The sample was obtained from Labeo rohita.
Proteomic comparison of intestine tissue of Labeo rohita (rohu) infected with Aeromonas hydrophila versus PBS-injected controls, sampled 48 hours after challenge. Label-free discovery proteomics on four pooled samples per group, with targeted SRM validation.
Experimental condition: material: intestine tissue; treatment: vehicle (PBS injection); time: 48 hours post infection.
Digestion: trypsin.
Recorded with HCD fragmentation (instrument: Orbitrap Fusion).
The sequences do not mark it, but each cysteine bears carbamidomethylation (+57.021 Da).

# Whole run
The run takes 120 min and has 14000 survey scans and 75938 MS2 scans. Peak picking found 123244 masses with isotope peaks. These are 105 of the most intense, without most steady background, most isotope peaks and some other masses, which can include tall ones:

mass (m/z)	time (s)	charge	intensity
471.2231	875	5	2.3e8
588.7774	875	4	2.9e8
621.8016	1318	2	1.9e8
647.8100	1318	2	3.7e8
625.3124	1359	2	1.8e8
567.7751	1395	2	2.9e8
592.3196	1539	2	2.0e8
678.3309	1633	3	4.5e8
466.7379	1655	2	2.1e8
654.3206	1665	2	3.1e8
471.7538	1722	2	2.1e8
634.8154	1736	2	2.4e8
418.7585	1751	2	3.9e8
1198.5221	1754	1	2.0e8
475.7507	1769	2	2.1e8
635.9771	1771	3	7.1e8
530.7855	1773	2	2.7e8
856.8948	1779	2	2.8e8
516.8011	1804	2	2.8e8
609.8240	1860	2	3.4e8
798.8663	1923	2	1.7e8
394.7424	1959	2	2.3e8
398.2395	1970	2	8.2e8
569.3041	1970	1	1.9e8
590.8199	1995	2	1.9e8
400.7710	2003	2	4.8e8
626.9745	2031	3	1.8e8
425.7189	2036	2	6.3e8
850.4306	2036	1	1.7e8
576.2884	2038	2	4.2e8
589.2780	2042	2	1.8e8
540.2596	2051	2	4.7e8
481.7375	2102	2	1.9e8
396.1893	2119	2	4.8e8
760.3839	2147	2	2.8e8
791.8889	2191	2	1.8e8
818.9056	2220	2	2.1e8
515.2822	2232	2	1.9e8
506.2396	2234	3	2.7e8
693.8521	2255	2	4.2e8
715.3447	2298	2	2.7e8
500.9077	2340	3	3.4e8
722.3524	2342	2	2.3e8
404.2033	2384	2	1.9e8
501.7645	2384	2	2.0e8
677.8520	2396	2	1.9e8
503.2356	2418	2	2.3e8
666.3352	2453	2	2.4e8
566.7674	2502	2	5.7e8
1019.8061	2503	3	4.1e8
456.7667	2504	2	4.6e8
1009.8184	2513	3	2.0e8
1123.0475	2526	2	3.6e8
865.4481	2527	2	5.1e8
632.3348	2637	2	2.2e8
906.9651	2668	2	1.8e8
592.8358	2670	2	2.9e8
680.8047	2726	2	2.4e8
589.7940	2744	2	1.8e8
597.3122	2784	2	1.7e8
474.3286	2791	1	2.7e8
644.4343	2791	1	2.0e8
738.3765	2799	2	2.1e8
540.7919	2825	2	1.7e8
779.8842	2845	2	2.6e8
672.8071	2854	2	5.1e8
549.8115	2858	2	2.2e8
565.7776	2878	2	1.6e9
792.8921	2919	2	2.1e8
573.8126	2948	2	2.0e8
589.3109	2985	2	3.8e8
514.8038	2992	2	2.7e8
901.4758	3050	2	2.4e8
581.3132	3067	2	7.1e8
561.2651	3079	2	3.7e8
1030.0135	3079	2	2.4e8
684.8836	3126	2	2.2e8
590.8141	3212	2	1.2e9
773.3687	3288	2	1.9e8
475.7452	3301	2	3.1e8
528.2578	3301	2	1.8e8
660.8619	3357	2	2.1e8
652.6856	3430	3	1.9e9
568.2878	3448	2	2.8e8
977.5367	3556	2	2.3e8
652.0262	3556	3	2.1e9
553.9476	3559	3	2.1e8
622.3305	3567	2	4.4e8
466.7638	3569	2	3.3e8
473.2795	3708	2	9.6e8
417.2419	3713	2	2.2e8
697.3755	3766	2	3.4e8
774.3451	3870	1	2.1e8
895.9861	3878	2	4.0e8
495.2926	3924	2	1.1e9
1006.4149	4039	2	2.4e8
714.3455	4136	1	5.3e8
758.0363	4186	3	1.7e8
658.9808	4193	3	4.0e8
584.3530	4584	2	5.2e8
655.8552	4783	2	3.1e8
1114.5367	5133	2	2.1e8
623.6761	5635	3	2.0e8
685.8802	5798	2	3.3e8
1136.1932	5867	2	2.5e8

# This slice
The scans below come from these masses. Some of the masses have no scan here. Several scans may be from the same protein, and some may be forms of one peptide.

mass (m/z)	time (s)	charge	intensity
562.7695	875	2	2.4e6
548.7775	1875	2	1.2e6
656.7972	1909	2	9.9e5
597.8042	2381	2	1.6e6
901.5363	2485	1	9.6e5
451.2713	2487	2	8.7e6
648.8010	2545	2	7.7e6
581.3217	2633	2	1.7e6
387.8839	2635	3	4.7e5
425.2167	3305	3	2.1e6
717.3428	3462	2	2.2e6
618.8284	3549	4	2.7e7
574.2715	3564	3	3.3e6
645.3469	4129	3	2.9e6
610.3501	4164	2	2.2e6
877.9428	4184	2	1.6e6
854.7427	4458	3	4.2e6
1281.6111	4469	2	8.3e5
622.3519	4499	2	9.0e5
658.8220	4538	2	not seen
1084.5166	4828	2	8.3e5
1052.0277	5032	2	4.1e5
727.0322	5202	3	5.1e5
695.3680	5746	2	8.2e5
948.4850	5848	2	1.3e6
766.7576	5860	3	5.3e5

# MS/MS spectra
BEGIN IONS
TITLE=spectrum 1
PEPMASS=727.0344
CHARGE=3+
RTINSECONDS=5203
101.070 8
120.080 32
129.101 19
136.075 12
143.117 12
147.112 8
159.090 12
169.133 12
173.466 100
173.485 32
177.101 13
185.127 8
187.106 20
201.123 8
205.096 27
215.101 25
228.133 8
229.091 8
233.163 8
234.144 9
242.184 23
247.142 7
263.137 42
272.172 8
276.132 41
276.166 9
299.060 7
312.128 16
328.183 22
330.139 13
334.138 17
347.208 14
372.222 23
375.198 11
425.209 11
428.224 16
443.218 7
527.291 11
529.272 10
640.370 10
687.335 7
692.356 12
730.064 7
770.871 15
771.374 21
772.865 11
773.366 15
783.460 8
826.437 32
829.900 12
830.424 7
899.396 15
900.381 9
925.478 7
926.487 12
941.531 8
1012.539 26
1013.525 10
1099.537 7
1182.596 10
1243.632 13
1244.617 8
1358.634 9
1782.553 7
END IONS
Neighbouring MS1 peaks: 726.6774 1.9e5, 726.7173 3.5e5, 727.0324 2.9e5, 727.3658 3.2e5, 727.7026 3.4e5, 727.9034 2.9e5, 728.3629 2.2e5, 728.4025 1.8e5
Sequence: FGAVFLWDSGSSVGEIVGHSK
Estimated confidence: 99%
Source protein: WD repeat-containing 1 (ROHU_006831, A0A498MMT5)
Explained peaks: Imm-F 120.08 | y_1-H2O 129.10 | y_1 147.11 | Imm-W 159.09 | a_2 177.10 | b_2 205.10 | GAV internal 228.13 | y_2 234.14 | b_3 276.13 | a_4 347.21 | b_4 375.20 | y_4 428.22 | y_5 527.29 | y_6 640.37 | y_15++ 772.87 | y_15++ 13C 773.37 | y_8 826.44 | y_10 1012.54 | y_13 1243.63 | y_14 1358.63

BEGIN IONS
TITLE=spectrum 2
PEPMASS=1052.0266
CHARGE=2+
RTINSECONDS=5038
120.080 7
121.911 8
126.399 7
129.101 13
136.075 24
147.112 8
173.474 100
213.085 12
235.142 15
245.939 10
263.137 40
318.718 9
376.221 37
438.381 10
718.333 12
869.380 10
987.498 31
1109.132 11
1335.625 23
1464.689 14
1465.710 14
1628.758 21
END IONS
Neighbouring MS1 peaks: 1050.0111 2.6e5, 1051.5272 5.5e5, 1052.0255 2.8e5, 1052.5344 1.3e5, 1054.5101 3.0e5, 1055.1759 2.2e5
Sequence: VYLVYEGYQGLVDGGDNIK isolated at M+1
Estimated confidence: 90%
Source protein: ATP-dependent 6-phosphofructokinase (H4Q32_008612, A0ABQ8MDE4)
Explained peaks: y_1-H2O 129.10 | Imm-Y 136.08 | y_1 147.11 | a_2 235.14 | b_2 263.14 | b_3 376.22 | y_7 718.33 | y_10 987.50 | y_14 1464.69

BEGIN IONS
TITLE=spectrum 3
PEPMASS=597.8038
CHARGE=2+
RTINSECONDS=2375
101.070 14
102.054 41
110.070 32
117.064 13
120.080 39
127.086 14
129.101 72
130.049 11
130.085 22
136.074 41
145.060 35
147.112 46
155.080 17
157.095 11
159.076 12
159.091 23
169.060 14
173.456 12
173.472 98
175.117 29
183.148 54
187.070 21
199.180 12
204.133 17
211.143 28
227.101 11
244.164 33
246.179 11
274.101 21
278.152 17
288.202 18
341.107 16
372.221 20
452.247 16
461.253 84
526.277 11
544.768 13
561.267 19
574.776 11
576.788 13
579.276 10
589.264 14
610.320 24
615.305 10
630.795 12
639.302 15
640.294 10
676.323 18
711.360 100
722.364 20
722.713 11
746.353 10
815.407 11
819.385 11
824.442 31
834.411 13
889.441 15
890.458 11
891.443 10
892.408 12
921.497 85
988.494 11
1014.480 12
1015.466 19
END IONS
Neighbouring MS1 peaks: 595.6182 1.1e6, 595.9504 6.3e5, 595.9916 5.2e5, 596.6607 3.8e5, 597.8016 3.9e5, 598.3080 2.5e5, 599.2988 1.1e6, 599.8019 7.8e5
Sequence: SGEPITSNYVK
Estimated confidence: 99%
Source protein: ATP-dependent 6-phosphofructokinase (H4Q32_008612, A0ABQ8MDE4)
Explained peaks: Imm-E 102.05 | a_2 117.06 | y_1-H2O 129.10 | y_1-NH3 130.09 | Imm-Y 136.07 | b_2 145.06 | y_1 147.11 | y_2 246.18 | b_3 274.10 | y_8-H2O++ 452.25 | y_8++ 461.25 | y_5 610.32 | PITSNY internal 676.32 | y_6 711.36 | y_7 824.44 | y_8 921.50

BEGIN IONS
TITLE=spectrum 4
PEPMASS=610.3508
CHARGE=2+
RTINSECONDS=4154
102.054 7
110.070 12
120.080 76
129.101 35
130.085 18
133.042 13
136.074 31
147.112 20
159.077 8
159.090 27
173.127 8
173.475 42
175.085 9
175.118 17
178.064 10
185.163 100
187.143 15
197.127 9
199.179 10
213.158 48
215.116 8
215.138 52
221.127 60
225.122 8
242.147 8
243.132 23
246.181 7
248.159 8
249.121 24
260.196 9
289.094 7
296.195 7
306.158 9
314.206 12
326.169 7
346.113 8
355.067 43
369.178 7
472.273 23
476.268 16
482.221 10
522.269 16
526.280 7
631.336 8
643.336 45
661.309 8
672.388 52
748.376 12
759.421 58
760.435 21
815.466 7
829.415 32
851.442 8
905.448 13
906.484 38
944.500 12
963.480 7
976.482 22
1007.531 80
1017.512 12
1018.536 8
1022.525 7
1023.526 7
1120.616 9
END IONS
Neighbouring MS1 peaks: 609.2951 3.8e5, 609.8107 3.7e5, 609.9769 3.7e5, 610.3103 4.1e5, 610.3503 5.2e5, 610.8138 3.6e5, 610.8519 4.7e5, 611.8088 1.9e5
Sequence: VLTFSPVSELK
Estimated confidence: 99%
Source protein: ATP-dependent 6-phosphofructokinase (H4Q32_008612, A0ABQ8MDE4)
Explained peaks: Imm-E 102.05 | Imm-F 120.08 | y_1-H2O 129.10 | y_1-NH3 130.09 | y_1 147.11 | a_2 185.16 | b_2 213.16 | y_2 260.20 | b_3-H2O 296.20 | b_3 314.21 | y_4 476.27 | PVSEL internal 526.28 | y_6 672.39 | y_7 759.42 | y_8 906.48 | y_9 1007.53 | y_10 1120.62

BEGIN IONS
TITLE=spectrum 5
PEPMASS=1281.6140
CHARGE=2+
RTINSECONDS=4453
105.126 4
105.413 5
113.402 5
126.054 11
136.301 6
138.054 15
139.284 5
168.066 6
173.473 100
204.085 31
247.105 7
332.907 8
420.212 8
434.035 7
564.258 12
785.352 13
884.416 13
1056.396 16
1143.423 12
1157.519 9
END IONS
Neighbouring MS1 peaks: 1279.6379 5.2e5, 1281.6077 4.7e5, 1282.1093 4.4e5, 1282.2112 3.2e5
Sequence: AHDGGIYAVSWSPDSTQLISASGDK
Estimated confidence: 60%
Source protein: WD repeat-containing 1 (ROHU_006831, A0A498MMT5), if the peptide is right
Explained peaks: y_6 564.26 | b_8 785.35 | b_9 884.42 | b_11 1157.52

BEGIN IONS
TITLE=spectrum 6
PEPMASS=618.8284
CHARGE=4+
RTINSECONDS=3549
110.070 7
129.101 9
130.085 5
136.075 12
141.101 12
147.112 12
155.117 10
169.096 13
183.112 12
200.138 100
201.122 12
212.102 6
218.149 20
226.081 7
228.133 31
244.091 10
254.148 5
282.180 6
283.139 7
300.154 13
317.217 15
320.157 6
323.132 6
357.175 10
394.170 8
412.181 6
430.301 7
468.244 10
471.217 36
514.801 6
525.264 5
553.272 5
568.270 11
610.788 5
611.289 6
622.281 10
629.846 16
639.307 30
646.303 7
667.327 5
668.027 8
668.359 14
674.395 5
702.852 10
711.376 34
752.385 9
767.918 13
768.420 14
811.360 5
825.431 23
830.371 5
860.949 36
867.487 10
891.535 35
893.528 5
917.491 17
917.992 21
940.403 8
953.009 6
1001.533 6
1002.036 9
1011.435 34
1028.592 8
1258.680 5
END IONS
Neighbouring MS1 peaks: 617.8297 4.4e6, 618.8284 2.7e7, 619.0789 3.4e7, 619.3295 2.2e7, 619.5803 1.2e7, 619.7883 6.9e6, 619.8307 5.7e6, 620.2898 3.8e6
Sequence: NIENPAIADIYTEHPHQVIVAK
Estimated confidence: 99%
Source protein: WD repeat-containing 1 (ROHU_006831, A0A498MMT5)
Explained peaks: Imm-H 110.07 | y_1-H2O 129.10 | y_1-NH3 130.09 | Imm-Y 136.08 | PA-CO internal 141.10 | y_1 147.11 | PA internal 169.10 | a_2 200.14 | y_2-NH3 201.12 | NP internal 212.10 | y_2 218.15 | EN-H2O internal 226.08 | b_2 228.13 | EN internal 244.09 | PAI internal 282.18 | NPA internal 283.14 | IAD internal 300.15 | y_3 317.22 | b_3 357.18 | ENPA internal 412.18 | y_4 430.30 | PAIAD internal 468.24 | b_4 471.22 | y_9++ 514.80 | b_5 568.27 | b_6-NH3 622.28 | y_11++ 629.85 | b_6 639.31 | y_18+++ 668.03 | y_18+++ 13C 668.36 | PHQVIV internal 674.40 | y_12++ 711.38 | b_7 752.39 | y_13++ 767.92 | y_13++ 13C 768.42 | y_14++ 825.43 | y_15++ 860.95 | y_8 891.54 | y_16++ 917.49 | y_16++ 13C 917.99 | y_17++ 953.01 | y_18++ 1001.53 | y_18++ 13C 1002.04 | y_9 1028.59 | y_11 1258.68

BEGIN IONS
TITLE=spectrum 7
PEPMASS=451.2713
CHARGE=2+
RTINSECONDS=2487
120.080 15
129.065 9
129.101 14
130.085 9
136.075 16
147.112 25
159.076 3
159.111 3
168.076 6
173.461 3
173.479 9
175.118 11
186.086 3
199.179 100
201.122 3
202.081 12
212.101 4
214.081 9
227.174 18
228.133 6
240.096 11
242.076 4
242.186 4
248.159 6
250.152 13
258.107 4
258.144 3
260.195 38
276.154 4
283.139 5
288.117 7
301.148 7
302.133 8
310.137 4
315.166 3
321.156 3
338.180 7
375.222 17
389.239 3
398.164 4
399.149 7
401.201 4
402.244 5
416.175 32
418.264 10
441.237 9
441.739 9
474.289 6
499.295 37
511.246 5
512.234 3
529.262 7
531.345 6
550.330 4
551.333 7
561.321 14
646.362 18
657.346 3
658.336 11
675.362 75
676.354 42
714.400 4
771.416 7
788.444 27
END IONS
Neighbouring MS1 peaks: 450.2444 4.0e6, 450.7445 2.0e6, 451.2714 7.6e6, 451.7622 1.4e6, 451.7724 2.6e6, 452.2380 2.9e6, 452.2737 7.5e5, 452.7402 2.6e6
Sequence: IINSVDIK
Estimated confidence: 99%
Source protein: WD repeat-containing 1 (ROHU_006831, A0A498MMT5)
Explained peaks: y_1-H2O 129.10 | y_1-NH3 130.09 | y_1 147.11 | a_2 199.18 | NS internal 202.08 | b_2 227.17 | IN internal 228.13 | y_2-H2O 242.19 | y_2 260.20 | NSV-H2O internal 283.14 | NSV internal 301.15 | SVD internal 302.13 | INS internal 315.17 | y_3 375.22 | NSVD internal 416.18 | y_4 474.29 | y_5 561.32 | y_6-H2O 657.35 | y_6-NH3 658.34 | y_6 675.36 | y_7-NH3 771.42 | y_7 788.44

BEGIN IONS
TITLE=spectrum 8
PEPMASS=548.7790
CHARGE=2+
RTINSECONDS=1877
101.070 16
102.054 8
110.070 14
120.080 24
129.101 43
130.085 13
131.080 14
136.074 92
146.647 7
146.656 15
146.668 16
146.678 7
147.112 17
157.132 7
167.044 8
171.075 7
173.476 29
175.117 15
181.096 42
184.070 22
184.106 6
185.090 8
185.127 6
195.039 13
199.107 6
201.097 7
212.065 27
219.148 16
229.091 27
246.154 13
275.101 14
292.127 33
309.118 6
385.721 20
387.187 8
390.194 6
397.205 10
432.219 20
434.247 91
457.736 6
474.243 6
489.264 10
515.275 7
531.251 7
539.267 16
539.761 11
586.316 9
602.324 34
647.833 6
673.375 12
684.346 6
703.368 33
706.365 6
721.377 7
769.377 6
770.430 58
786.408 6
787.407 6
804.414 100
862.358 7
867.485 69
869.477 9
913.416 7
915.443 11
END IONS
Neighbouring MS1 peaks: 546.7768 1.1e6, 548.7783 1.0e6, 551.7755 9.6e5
Sequence: YQTTGIGEAR isolated at M+1
Estimated confidence: 99%
Source protein: Syntaxin-binding 2-like protein (ROHU_012979, A0A498L8H8)
Explained peaks: Imm-Q 101.07 | Imm-E 102.05 | Imm-Y 136.07 | y_1 175.12 | y_2 246.15 | b_2-NH3 275.10 | b_2 292.13 | y_4 432.22 | y_9-H2O++ 457.74 | p-H2O++ 539.27 | p-NH3++ 539.76 | y_6 602.32 | y_7 703.37 | y_8-H2O 786.41 | y_8-H2O 13C 787.41 | y_8 804.41 | y_9-NH3 915.44

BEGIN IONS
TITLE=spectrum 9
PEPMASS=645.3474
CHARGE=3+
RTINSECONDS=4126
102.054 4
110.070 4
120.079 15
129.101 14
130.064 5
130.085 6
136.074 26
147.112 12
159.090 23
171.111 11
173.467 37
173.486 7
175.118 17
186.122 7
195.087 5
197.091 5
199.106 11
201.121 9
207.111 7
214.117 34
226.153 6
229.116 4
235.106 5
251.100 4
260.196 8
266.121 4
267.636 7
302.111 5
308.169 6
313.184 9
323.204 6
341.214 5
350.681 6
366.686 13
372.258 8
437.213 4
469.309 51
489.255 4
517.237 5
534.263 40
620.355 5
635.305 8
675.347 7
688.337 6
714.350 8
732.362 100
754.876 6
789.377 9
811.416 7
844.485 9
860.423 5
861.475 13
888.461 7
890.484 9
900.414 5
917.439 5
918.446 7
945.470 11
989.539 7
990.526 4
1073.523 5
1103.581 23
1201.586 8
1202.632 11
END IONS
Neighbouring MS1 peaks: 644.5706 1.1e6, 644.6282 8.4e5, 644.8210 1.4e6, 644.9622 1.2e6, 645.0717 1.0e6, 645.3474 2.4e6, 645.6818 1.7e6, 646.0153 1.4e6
Sequence: VNVLGHLQQGGVPTPFDR
Estimated confidence: 99%
Source protein: ATP-dependent 6-phosphofructokinase (H4Q32_008612, A0ABQ8MDE4)
Explained peaks: Imm-H 110.07 | Imm-F 120.08 | LG internal 171.11 | y_1 175.12 | a_2 186.12 | GH internal 195.09 | b_2-NH3 197.09 | PT internal 199.11 | b_2 214.12 | y_4++ 267.64 | LGH internal 308.17 | b_3 313.18 | y_6++ 366.69 | y_3 437.21 | y_4-NH3 517.24 | y_4 534.26 | b_6 620.36 | y_5 635.31 | y_6-H2O 714.35 | y_6 732.36 | y_14++ 754.88 | y_15++ 811.42 | b_8 861.48 | y_8 888.46 | y_9 945.47 | b_9 989.54 | y_10 1073.52 | b_11 1103.58 | y_11 1201.59 | b_12 1202.63

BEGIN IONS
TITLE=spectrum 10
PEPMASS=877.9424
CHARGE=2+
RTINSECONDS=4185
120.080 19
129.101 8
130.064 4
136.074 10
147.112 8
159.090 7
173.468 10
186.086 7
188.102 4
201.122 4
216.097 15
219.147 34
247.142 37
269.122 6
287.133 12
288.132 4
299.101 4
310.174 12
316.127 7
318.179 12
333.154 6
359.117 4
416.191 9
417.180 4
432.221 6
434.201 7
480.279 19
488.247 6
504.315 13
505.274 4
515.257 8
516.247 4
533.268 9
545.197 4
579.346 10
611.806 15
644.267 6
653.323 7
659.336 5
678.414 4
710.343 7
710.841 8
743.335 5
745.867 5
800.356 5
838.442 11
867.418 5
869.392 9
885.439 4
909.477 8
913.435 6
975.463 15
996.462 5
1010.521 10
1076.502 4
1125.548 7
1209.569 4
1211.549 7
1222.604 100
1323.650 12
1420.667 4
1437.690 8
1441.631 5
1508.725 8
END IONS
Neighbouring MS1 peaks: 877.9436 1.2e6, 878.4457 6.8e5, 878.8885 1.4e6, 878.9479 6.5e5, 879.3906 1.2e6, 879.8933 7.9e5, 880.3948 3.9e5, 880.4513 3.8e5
Sequence: VFANTPDTACVVGLYK
Estimated confidence: 99%
Source protein: ATP-dependent 6-phosphofructokinase (H4Q32_008612, A0ABQ8MDE4)
Explained peaks: Imm-F 120.08 | y_1-H2O 129.10 | Imm-Y 136.07 | y_1 147.11 | AN internal 186.09 | NT-CO internal 188.10 | NT internal 216.10 | a_2 219.15 | b_2 247.14 | ANT-H2O internal 269.12 | ANT internal 287.13 | y_2 310.17 | b_3 318.18 | FAN internal 333.15 | CVVG internal 416.19 | b_4 432.22 | FANT internal 434.20 | y_4 480.28 | a_5 505.27 | b_5-H2O 515.26 | b_5-NH3 516.25 | b_5 533.27 | PDTAC internal 545.20 | y_5 579.35 | y_11++ 611.81 | PDTACV internal 644.27 | y_12-H2O++ 653.32 | y_6 678.41 | y_13-H2O++ 710.34 | y_13-NH3++ 710.84 | y_14-H2O++ 745.87 | y_7 838.44 | y_8 909.48 | y_9 1010.52 | y_10 1125.55 | y_11 1222.60 | y_12 1323.65 | y_13-NH3 1420.67 | y_13 1437.69 | y_14 1508.73

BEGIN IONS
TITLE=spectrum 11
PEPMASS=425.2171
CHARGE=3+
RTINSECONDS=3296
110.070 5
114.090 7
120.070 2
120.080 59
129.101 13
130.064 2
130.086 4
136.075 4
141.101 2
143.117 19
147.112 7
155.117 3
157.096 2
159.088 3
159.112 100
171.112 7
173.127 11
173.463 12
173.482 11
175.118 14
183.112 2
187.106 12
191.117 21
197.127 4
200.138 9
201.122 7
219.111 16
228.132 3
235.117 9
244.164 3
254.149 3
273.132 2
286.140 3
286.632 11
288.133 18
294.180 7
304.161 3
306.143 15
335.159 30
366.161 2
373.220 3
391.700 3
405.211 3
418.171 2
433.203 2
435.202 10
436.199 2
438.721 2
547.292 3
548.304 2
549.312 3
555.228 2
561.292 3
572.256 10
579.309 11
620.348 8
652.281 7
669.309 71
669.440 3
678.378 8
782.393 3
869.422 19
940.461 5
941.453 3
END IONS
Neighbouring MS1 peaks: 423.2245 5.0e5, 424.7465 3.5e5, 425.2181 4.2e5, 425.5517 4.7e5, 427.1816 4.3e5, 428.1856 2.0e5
Sequence: SVFASLPHMER
Estimated confidence: 99%
Source protein: WD repeat-containing 1 (ROHU_006831, A0A498MMT5)
Explained peaks: Imm-H 110.07 | Imm-F 120.08 | a_2 159.11 | SL-CO internal 173.13 | y_1 175.12 | SL-H2O internal 183.11 | b_2 187.11 | FA-CO internal 191.12 | SL internal 201.12 | FA internal 219.11 | PH internal 235.12 | y_4++ 286.63 | FAS-H2O internal 288.13 | y_2 304.16 | FAS internal 306.14 | y_5++ 335.16 | y_6++ 391.70 | b_4 405.21 | y_3-NH3 418.17 | y_3 435.20 | y_4-NH3 555.23 | y_4 572.26 | y_5-NH3 652.28 | y_5 669.31 | y_6 782.39 | y_7 869.42 | y_8 940.46

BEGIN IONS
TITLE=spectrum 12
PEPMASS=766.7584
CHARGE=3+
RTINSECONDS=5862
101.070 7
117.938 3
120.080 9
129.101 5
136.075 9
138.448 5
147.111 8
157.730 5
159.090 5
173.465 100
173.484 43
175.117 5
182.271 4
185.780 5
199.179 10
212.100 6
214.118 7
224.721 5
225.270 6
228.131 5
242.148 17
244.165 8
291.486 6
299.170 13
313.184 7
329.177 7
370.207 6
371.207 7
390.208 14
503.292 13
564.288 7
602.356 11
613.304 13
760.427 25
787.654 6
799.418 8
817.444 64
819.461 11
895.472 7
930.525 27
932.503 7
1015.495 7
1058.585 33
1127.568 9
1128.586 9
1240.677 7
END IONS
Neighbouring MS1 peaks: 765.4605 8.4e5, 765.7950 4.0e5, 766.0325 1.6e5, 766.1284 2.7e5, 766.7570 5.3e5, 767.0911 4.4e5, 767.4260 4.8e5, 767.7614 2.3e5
Sequence: LANWQSVTNIIQLGGTVIGSAR
Estimated confidence: 99%
Source protein: ATP-dependent 6-phosphofructokinase (H4Q32_008612, A0ABQ8MDE4)
Explained peaks: Imm-Q 101.07 | Imm-W 159.09 | y_1 175.12 | NI internal 228.13 | IQ internal 242.15 | b_3 299.17 | TNI internal 329.18 | y_4 390.21 | y_5 503.29 | y_6 602.36 | b_5 613.30 | y_8 760.43 | b_7 799.42 | y_9 817.44 | y_10 930.53 | y_11 1058.59 | b_10 1127.57 | b_11 1240.68

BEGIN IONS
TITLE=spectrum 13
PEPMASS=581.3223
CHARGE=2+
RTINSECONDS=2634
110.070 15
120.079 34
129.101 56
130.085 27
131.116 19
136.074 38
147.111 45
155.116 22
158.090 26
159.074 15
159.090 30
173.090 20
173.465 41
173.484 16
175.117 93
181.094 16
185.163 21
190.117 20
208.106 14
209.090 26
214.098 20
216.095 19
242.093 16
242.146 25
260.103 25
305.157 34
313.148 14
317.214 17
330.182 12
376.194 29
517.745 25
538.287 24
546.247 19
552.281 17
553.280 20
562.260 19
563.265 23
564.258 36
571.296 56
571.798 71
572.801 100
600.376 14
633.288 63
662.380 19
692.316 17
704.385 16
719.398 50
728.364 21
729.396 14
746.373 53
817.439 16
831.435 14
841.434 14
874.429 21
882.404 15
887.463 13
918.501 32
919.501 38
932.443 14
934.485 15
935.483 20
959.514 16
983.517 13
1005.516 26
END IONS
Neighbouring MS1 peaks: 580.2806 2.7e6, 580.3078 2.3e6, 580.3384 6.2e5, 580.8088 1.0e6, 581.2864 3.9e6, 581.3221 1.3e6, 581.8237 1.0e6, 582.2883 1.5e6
Sequence: RFEEAIQLR
Estimated confidence: 99%
Source protein: ATP-dependent 6-phosphofructokinase (H4Q32_008612, A0ABQ8MDE4)
Explained peaks: Imm-F 120.08 | y_1-NH3 158.09 | y_1 175.12 | b_4 562.26 | p-NH3++ 572.80 | y_5 600.38 | b_5 633.29 | b_6-H2O 728.36 | b_6 746.37 | y_7-NH3 841.43 | b_7 874.43 | y_8 1005.52

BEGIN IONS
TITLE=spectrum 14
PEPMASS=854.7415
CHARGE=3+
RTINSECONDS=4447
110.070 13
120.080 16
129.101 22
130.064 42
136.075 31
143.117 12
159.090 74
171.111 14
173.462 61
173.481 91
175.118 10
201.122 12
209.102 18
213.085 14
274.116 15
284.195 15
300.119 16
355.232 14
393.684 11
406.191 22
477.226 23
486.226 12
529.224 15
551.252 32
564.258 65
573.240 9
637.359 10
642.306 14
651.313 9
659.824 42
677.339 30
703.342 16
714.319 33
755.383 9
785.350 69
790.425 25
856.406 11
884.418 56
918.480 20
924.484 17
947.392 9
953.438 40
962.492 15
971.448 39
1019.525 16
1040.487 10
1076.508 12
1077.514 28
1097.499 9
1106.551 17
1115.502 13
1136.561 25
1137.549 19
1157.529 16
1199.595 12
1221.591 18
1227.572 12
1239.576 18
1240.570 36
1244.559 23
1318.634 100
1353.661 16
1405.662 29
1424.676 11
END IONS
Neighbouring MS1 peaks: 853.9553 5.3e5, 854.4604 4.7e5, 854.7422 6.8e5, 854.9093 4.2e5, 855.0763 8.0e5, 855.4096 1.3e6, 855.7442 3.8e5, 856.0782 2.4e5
Sequence: AHDGGIYAVSWSPDSTQLISASGDK
Estimated confidence: 99%
Source protein: WD repeat-containing 1 (ROHU_006831, A0A498MMT5)
Explained peaks: Imm-H 110.07 | y_1-H2O 129.10 | Imm-Y 136.08 | GI-CO internal 143.12 | Imm-W 159.09 | GI internal 171.11 | IS internal 201.12 | b_2 209.10 | PD internal 213.09 | y_6-NH3++ 274.12 | SPD internal 300.12 | QLI internal 355.23 | y_4 406.19 | y_5 477.23 | b_10++ 486.23 | PDSTQ internal 529.22 | b_6 551.25 | y_6 564.26 | PDSTQL internal 642.31 | y_13-NH3++ 651.31 | y_13++ 659.82 | y_7 677.34 | y_14++ 703.34 | b_7 714.32 | b_8 785.35 | y_8 790.43 | b_9 884.42 | y_9 918.48 | b_10-H2O 953.44 | b_10 971.45 | y_10 1019.53 | y_11 1106.55 | b_11 1157.53 | y_12 1221.59 | b_12 1244.56 | y_13 1318.63 | y_14 1405.66

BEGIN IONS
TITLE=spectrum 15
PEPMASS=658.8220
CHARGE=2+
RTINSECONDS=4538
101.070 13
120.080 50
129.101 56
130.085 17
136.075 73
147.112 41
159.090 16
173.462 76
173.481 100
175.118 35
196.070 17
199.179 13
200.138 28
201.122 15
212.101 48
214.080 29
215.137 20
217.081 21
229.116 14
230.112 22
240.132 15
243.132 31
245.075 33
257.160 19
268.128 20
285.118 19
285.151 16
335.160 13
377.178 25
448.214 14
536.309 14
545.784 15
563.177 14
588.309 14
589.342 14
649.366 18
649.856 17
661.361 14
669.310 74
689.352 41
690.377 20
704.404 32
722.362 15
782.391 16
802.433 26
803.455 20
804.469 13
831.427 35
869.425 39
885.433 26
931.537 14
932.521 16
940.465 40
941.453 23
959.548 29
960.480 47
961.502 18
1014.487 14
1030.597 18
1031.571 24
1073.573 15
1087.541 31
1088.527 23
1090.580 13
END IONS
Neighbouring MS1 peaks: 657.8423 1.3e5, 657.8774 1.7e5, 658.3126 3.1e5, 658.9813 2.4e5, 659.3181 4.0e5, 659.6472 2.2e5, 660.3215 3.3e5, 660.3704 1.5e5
Relative to scan 11, the neutral mass is about 43.00 Da heavier. Recurring here: scan 11's y_1, y_5, y_5++, y_6, y_7 and y_8. Moved by the same mass: that scan's b_2 to 230.11, b_4 to 448.21.
Sequence: (carb)-SVFASLPHMER
Estimated confidence: 80%
Source protein: WD repeat-containing 1 (ROHU_006831, A0A498MMT5), if the peptide is right
Explained peaks: Imm-F 120.08 | y_1 175.12 | b_2-H2O 212.10 | b_2 230.11 | y_5++ 335.16 | b_3 377.18 | b_4 448.21 | y_5 669.31 | y_6 782.39 | y_7 869.43 | y_8 940.47 | y_9 1087.54

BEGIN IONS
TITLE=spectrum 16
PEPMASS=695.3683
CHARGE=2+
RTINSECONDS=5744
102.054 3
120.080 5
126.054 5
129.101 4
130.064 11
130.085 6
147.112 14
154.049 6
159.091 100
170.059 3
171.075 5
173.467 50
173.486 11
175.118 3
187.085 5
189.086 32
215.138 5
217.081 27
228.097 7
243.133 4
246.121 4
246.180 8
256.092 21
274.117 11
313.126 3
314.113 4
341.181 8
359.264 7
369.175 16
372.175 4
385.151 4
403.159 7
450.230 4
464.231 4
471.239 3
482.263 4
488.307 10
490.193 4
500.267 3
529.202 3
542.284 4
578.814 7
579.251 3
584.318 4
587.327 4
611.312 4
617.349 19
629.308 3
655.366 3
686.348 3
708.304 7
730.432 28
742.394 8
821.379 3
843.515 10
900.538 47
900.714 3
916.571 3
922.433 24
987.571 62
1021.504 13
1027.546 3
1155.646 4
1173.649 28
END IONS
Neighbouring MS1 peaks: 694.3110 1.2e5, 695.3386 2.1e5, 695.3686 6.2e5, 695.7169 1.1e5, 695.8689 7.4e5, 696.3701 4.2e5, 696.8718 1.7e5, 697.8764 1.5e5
Sequence: SEWSGLLEELVK
Estimated confidence: 99%
Source protein: ATP-dependent 6-phosphofructokinase (H4Q32_008612, A0ABQ8MDE4)
Explained peaks: Imm-E 102.05 | y_1-H2O 129.10 | y_1-NH3 130.09 | y_1 147.11 | Imm-W 159.09 | a_2 189.09 | LE-CO internal 215.14 | b_2 217.08 | LE internal 243.13 | WS-CO internal 246.12 | y_2 246.18 | WS internal 274.12 | y_3 359.26 | LEE internal 372.18 | b_3-H2O 385.15 | b_3 403.16 | y_4 488.31 | b_4 490.19 | b_5-H2O 529.20 | y_10-NH3++ 578.81 | y_10++ 587.33 | y_5 617.35 | y_6 730.43 | y_7 843.52 | y_8 900.54 | y_9 987.57 | y_10-H2O 1155.65 | y_10 1173.65

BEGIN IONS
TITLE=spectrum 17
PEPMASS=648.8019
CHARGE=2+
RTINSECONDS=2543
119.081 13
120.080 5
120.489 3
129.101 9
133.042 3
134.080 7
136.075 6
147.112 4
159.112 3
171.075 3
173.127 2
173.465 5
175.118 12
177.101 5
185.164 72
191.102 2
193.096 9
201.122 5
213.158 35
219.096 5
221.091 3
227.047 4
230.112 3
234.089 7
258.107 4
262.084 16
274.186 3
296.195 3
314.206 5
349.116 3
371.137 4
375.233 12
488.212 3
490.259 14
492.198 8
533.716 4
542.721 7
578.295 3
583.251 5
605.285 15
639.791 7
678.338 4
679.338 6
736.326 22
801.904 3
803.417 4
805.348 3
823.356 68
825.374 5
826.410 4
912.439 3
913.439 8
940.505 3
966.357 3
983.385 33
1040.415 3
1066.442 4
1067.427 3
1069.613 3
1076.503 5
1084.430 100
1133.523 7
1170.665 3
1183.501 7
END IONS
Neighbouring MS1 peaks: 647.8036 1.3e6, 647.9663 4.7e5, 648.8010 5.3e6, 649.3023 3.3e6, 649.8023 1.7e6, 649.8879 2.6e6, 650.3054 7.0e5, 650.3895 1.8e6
Sequence: LVTCSMDDTVR
Estimated confidence: 99%
Source protein: WD repeat-containing 1 (ROHU_006831, A0A498MMT5)
Explained peaks: Imm-C(cam) 133.04 | VT-CO internal 173.13 | y_1 175.12 | a_2 185.16 | VT internal 201.12 | b_2 213.16 | TC-CO internal 234.09 | TC internal 262.08 | y_2 274.19 | b_3-H2O 296.20 | b_3 314.21 | TCS internal 349.12 | y_3 375.23 | y_4 490.26 | y_8++ 492.20 | y_9-H2O++ 533.72 | y_9++ 542.72 | y_10-H2O++ 583.25 | y_5 605.29 | p-H2O++ 639.79 | y_6 736.33 | y_7-H2O 805.35 | y_7 823.36 | y_8-NH3 966.36 | y_8 983.39 | y_9 1084.43 | y_10 1183.50

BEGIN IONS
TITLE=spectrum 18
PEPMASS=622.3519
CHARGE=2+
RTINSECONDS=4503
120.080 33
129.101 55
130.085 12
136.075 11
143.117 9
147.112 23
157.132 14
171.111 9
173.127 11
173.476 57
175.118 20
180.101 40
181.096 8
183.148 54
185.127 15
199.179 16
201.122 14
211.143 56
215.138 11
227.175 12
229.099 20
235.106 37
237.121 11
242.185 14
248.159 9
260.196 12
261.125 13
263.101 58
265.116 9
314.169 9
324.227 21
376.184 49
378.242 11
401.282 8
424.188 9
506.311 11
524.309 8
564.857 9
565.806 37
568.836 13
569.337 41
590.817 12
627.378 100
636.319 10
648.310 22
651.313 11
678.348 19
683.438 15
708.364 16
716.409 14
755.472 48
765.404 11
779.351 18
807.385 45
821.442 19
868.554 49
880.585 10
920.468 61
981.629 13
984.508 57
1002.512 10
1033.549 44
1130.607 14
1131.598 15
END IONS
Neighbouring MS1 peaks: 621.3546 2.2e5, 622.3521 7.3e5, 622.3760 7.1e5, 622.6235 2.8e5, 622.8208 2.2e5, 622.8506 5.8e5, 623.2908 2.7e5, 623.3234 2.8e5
Sequence: LPLIEAVEMTK
Estimated confidence: 99%
Source protein: ATP-dependent 6-phosphofructokinase (H4Q32_008612, A0ABQ8MDE4)
Explained peaks: y_1-H2O 129.10 | y_1-NH3 130.09 | y_1 147.11 | a_2 183.15 | b_2 211.14 | y_2 248.16 | IEA internal 314.17 | b_3 324.23 | y_10++ 565.81 | y_6 678.35 | y_7 807.39 | y_8 920.47 | y_9 1033.55 | y_10 1130.61
Likely also present: DFLLKPELLR, 2+, precursor 622.38. Ions: y_1 175.12 | b_2 263.10 | b_3 376.18 | y_3 401.28 | y_5 627.38 | y_6 755.47 | y_7 868.55

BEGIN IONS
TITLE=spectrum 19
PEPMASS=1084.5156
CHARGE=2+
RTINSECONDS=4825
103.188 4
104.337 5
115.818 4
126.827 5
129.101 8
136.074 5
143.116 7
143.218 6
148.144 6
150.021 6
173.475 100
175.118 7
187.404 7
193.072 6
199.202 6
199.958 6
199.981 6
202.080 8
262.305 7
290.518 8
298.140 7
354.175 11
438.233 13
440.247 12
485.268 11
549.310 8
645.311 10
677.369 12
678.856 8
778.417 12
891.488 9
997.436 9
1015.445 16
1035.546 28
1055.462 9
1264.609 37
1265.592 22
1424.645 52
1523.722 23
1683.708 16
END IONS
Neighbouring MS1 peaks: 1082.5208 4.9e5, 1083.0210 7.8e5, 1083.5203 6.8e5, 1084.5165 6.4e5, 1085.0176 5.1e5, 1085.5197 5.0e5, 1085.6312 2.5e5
Sequence: GISNLCVCGGDGSLTGANIFR
Estimated confidence: 99%
Source protein: ATP-dependent 6-phosphofructokinase (H4Q32_008612, A0ABQ8MDE4)
Explained peaks: a_2 143.12 | y_1 175.12 | SN internal 202.08 | b_4-H2O 354.18 | b_5 485.27 | y_4 549.31 | b_6 645.31 | y_6 677.37 | y_7 778.42 | y_8 891.49 | y_10 1035.55 | y_13 1264.61 | y_14 1424.65 | y_15 1523.72

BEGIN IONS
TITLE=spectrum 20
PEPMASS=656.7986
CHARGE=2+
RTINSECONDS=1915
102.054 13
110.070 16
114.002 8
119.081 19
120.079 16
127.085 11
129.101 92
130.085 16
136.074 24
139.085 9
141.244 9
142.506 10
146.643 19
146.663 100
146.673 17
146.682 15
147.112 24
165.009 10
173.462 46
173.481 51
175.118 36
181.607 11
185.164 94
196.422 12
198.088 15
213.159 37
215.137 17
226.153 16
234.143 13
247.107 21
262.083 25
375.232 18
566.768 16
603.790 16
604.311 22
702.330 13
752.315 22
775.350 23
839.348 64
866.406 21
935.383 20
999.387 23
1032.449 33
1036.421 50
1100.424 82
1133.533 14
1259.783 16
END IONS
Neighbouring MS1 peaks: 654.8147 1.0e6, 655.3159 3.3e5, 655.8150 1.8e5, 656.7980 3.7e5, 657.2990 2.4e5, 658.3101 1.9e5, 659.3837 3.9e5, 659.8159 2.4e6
Relative to scan 17, this peptide measures about 15.99 Da heavier. The peaks in common include scan 17's b_2, y_1 and y_3. Shifted by that mass: scan 17's y_6 to 752.32, y_7 to 839.35, y_8 to 999.39, y_9 to 1100.42.
Sequence: LVTCSM(ox)DDTVR
Estimated confidence: 99%
Source protein: WD repeat-containing 1 (ROHU_006831, A0A498MMT5)
Explained peaks: y_1 175.12 | a_2 185.16 | b_2 213.16 | y_3 375.23 | y_6 752.32 | y_7-CH4SO 775.35 | y_7 839.35 | y_8-CH4SO 935.38 | y_8 999.39 | y_9-CH4SO 1036.42 | y_9 1100.42

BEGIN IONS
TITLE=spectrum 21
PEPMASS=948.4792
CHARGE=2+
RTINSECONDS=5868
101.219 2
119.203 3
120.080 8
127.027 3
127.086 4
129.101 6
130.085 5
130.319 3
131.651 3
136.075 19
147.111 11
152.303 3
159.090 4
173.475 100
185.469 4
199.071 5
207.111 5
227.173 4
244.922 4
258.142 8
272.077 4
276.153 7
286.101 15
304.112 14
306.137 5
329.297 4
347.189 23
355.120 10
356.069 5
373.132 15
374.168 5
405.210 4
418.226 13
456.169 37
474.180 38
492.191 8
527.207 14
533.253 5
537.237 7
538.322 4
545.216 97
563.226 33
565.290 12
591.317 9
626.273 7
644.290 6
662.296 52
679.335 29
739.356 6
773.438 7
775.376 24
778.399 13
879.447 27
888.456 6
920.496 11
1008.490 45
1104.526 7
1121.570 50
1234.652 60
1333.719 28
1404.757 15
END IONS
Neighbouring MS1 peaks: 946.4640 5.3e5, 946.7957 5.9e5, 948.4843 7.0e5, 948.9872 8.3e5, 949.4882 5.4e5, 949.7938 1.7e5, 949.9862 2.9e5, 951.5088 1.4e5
Sequence: (ac)-SSSSTAVLLETVNFAAEK
Estimated confidence: 90%
Source protein: Guanosine-3',5'-bis(diphosphate) 3'-pyrophosphohydrolase MESH1 (ROHU_001476, A0A498MHR4)
Explained peaks: Imm-F 120.08 | y_1-H2O 129.10 | y_1-NH3 130.09 | y_1 147.11 | b_2-H2O 199.07 | LL internal 227.17 | y_2-H2O 258.14 | y_2 276.15 | b_3-H2O 286.10 | b_3 304.11 | y_3 347.19 | b_4-H2O 373.13 | y_4 418.23 | b_5-H2O 474.18 | b_5 492.19 | b_6-H2O 545.22 | b_6 563.23 | y_5 565.29 | b_7-H2O 644.29 | b_7 662.30 | y_6 679.34 | b_8 775.38 | y_7 778.40 | y_8 879.45 | b_9 888.46 | y_9 1008.49 | y_10 1121.57 | y_11 1234.65 | y_12 1333.72 | y_13 1404.76

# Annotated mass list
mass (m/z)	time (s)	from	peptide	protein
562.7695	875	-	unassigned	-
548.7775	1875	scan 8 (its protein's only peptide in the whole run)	YQTTGIGEAR isolated at M+1	Syntaxin-binding 2-like protein (A0A498L8H8) (rests on one peptide)
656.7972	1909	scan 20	LVTCSM(ox)DDTVR	WD repeat-containing 1 (A0A498MMT5)
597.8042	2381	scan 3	SGEPITSNYVK	ATP-dependent 6-phosphofructokinase (A0ABQ8MDE4)
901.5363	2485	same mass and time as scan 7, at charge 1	IINSVDIK	WD repeat-containing 1 (A0A498MMT5)
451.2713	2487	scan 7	IINSVDIK	WD repeat-containing 1 (A0A498MMT5)
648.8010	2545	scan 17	LVTCSMDDTVR	WD repeat-containing 1 (A0A498MMT5)
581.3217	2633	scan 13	RFEEAIQLR	ATP-dependent 6-phosphofructokinase (A0ABQ8MDE4)
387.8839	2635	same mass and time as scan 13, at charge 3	RFEEAIQLR	ATP-dependent 6-phosphofructokinase (A0ABQ8MDE4)
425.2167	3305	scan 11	SVFASLPHMER	WD repeat-containing 1 (A0A498MMT5)
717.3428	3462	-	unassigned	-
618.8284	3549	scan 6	NIENPAIADIYTEHPHQVIVAK	WD repeat-containing 1 (A0A498MMT5)
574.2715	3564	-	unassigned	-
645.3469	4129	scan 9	VNVLGHLQQGGVPTPFDR	ATP-dependent 6-phosphofructokinase (A0ABQ8MDE4)
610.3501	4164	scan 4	VLTFSPVSELK	ATP-dependent 6-phosphofructokinase (A0ABQ8MDE4)
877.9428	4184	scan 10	VFANTPDTACVVGLYK	ATP-dependent 6-phosphofructokinase (A0ABQ8MDE4)
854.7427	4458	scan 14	AHDGGIYAVSWSPDSTQLISASGDK	WD repeat-containing 1 (A0A498MMT5)
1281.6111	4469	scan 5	AHDGGIYAVSWSPDSTQLISASGDK (uncertain)	WD repeat-containing 1 (A0A498MMT5), if the peptide is right
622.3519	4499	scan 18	LPLIEAVEMTK	ATP-dependent 6-phosphofructokinase (A0ABQ8MDE4)
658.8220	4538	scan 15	(carb)-SVFASLPHMER (uncertain)	WD repeat-containing 1 (A0A498MMT5), if the peptide is right
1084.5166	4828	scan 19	GISNLCVCGGDGSLTGANIFR	ATP-dependent 6-phosphofructokinase (A0ABQ8MDE4)
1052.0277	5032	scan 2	VYLVYEGYQGLVDGGDNIK isolated at M+1	ATP-dependent 6-phosphofructokinase (A0ABQ8MDE4)
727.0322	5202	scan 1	FGAVFLWDSGSSVGEIVGHSK	WD repeat-containing 1 (A0A498MMT5)
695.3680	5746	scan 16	SEWSGLLEELVK	ATP-dependent 6-phosphofructokinase (A0ABQ8MDE4)
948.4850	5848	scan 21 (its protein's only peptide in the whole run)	(ac)-SSSSTAVLLETVNFAAEK	Guanosine-3',5'-bis(diphosphate) 3'-pyrophosphohydrolase MESH1 (A0A498MHR4) (rests on one peptide)
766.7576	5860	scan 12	LANWQSVTNIIQLGGTVIGSAR	ATP-dependent 6-phosphofructokinase (A0ABQ8MDE4)

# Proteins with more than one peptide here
- Scans 1, 6, 7, 11, 14, 17 and 20: 6 peptides of WD repeat-containing 1 (ROHU_006831, A0A498MMT5). These scans cover residues 7-17, 44-65, 127-155, 232-256 and 376-386 of its 396 residues. Scans 5 and 15 may belong here too.
- Scans 2, 3, 4, 9, 10, 12, 13, 16, 18 and 19: 10 peptides of ATP-dependent 6-phosphofructokinase (H4Q32_008612, A0ABQ8MDE4). These scans cover residues 83-123, 144-176, 305-315, 381-391, 401-409, 690-707, 734-749 and 751-761 of its 815 residues.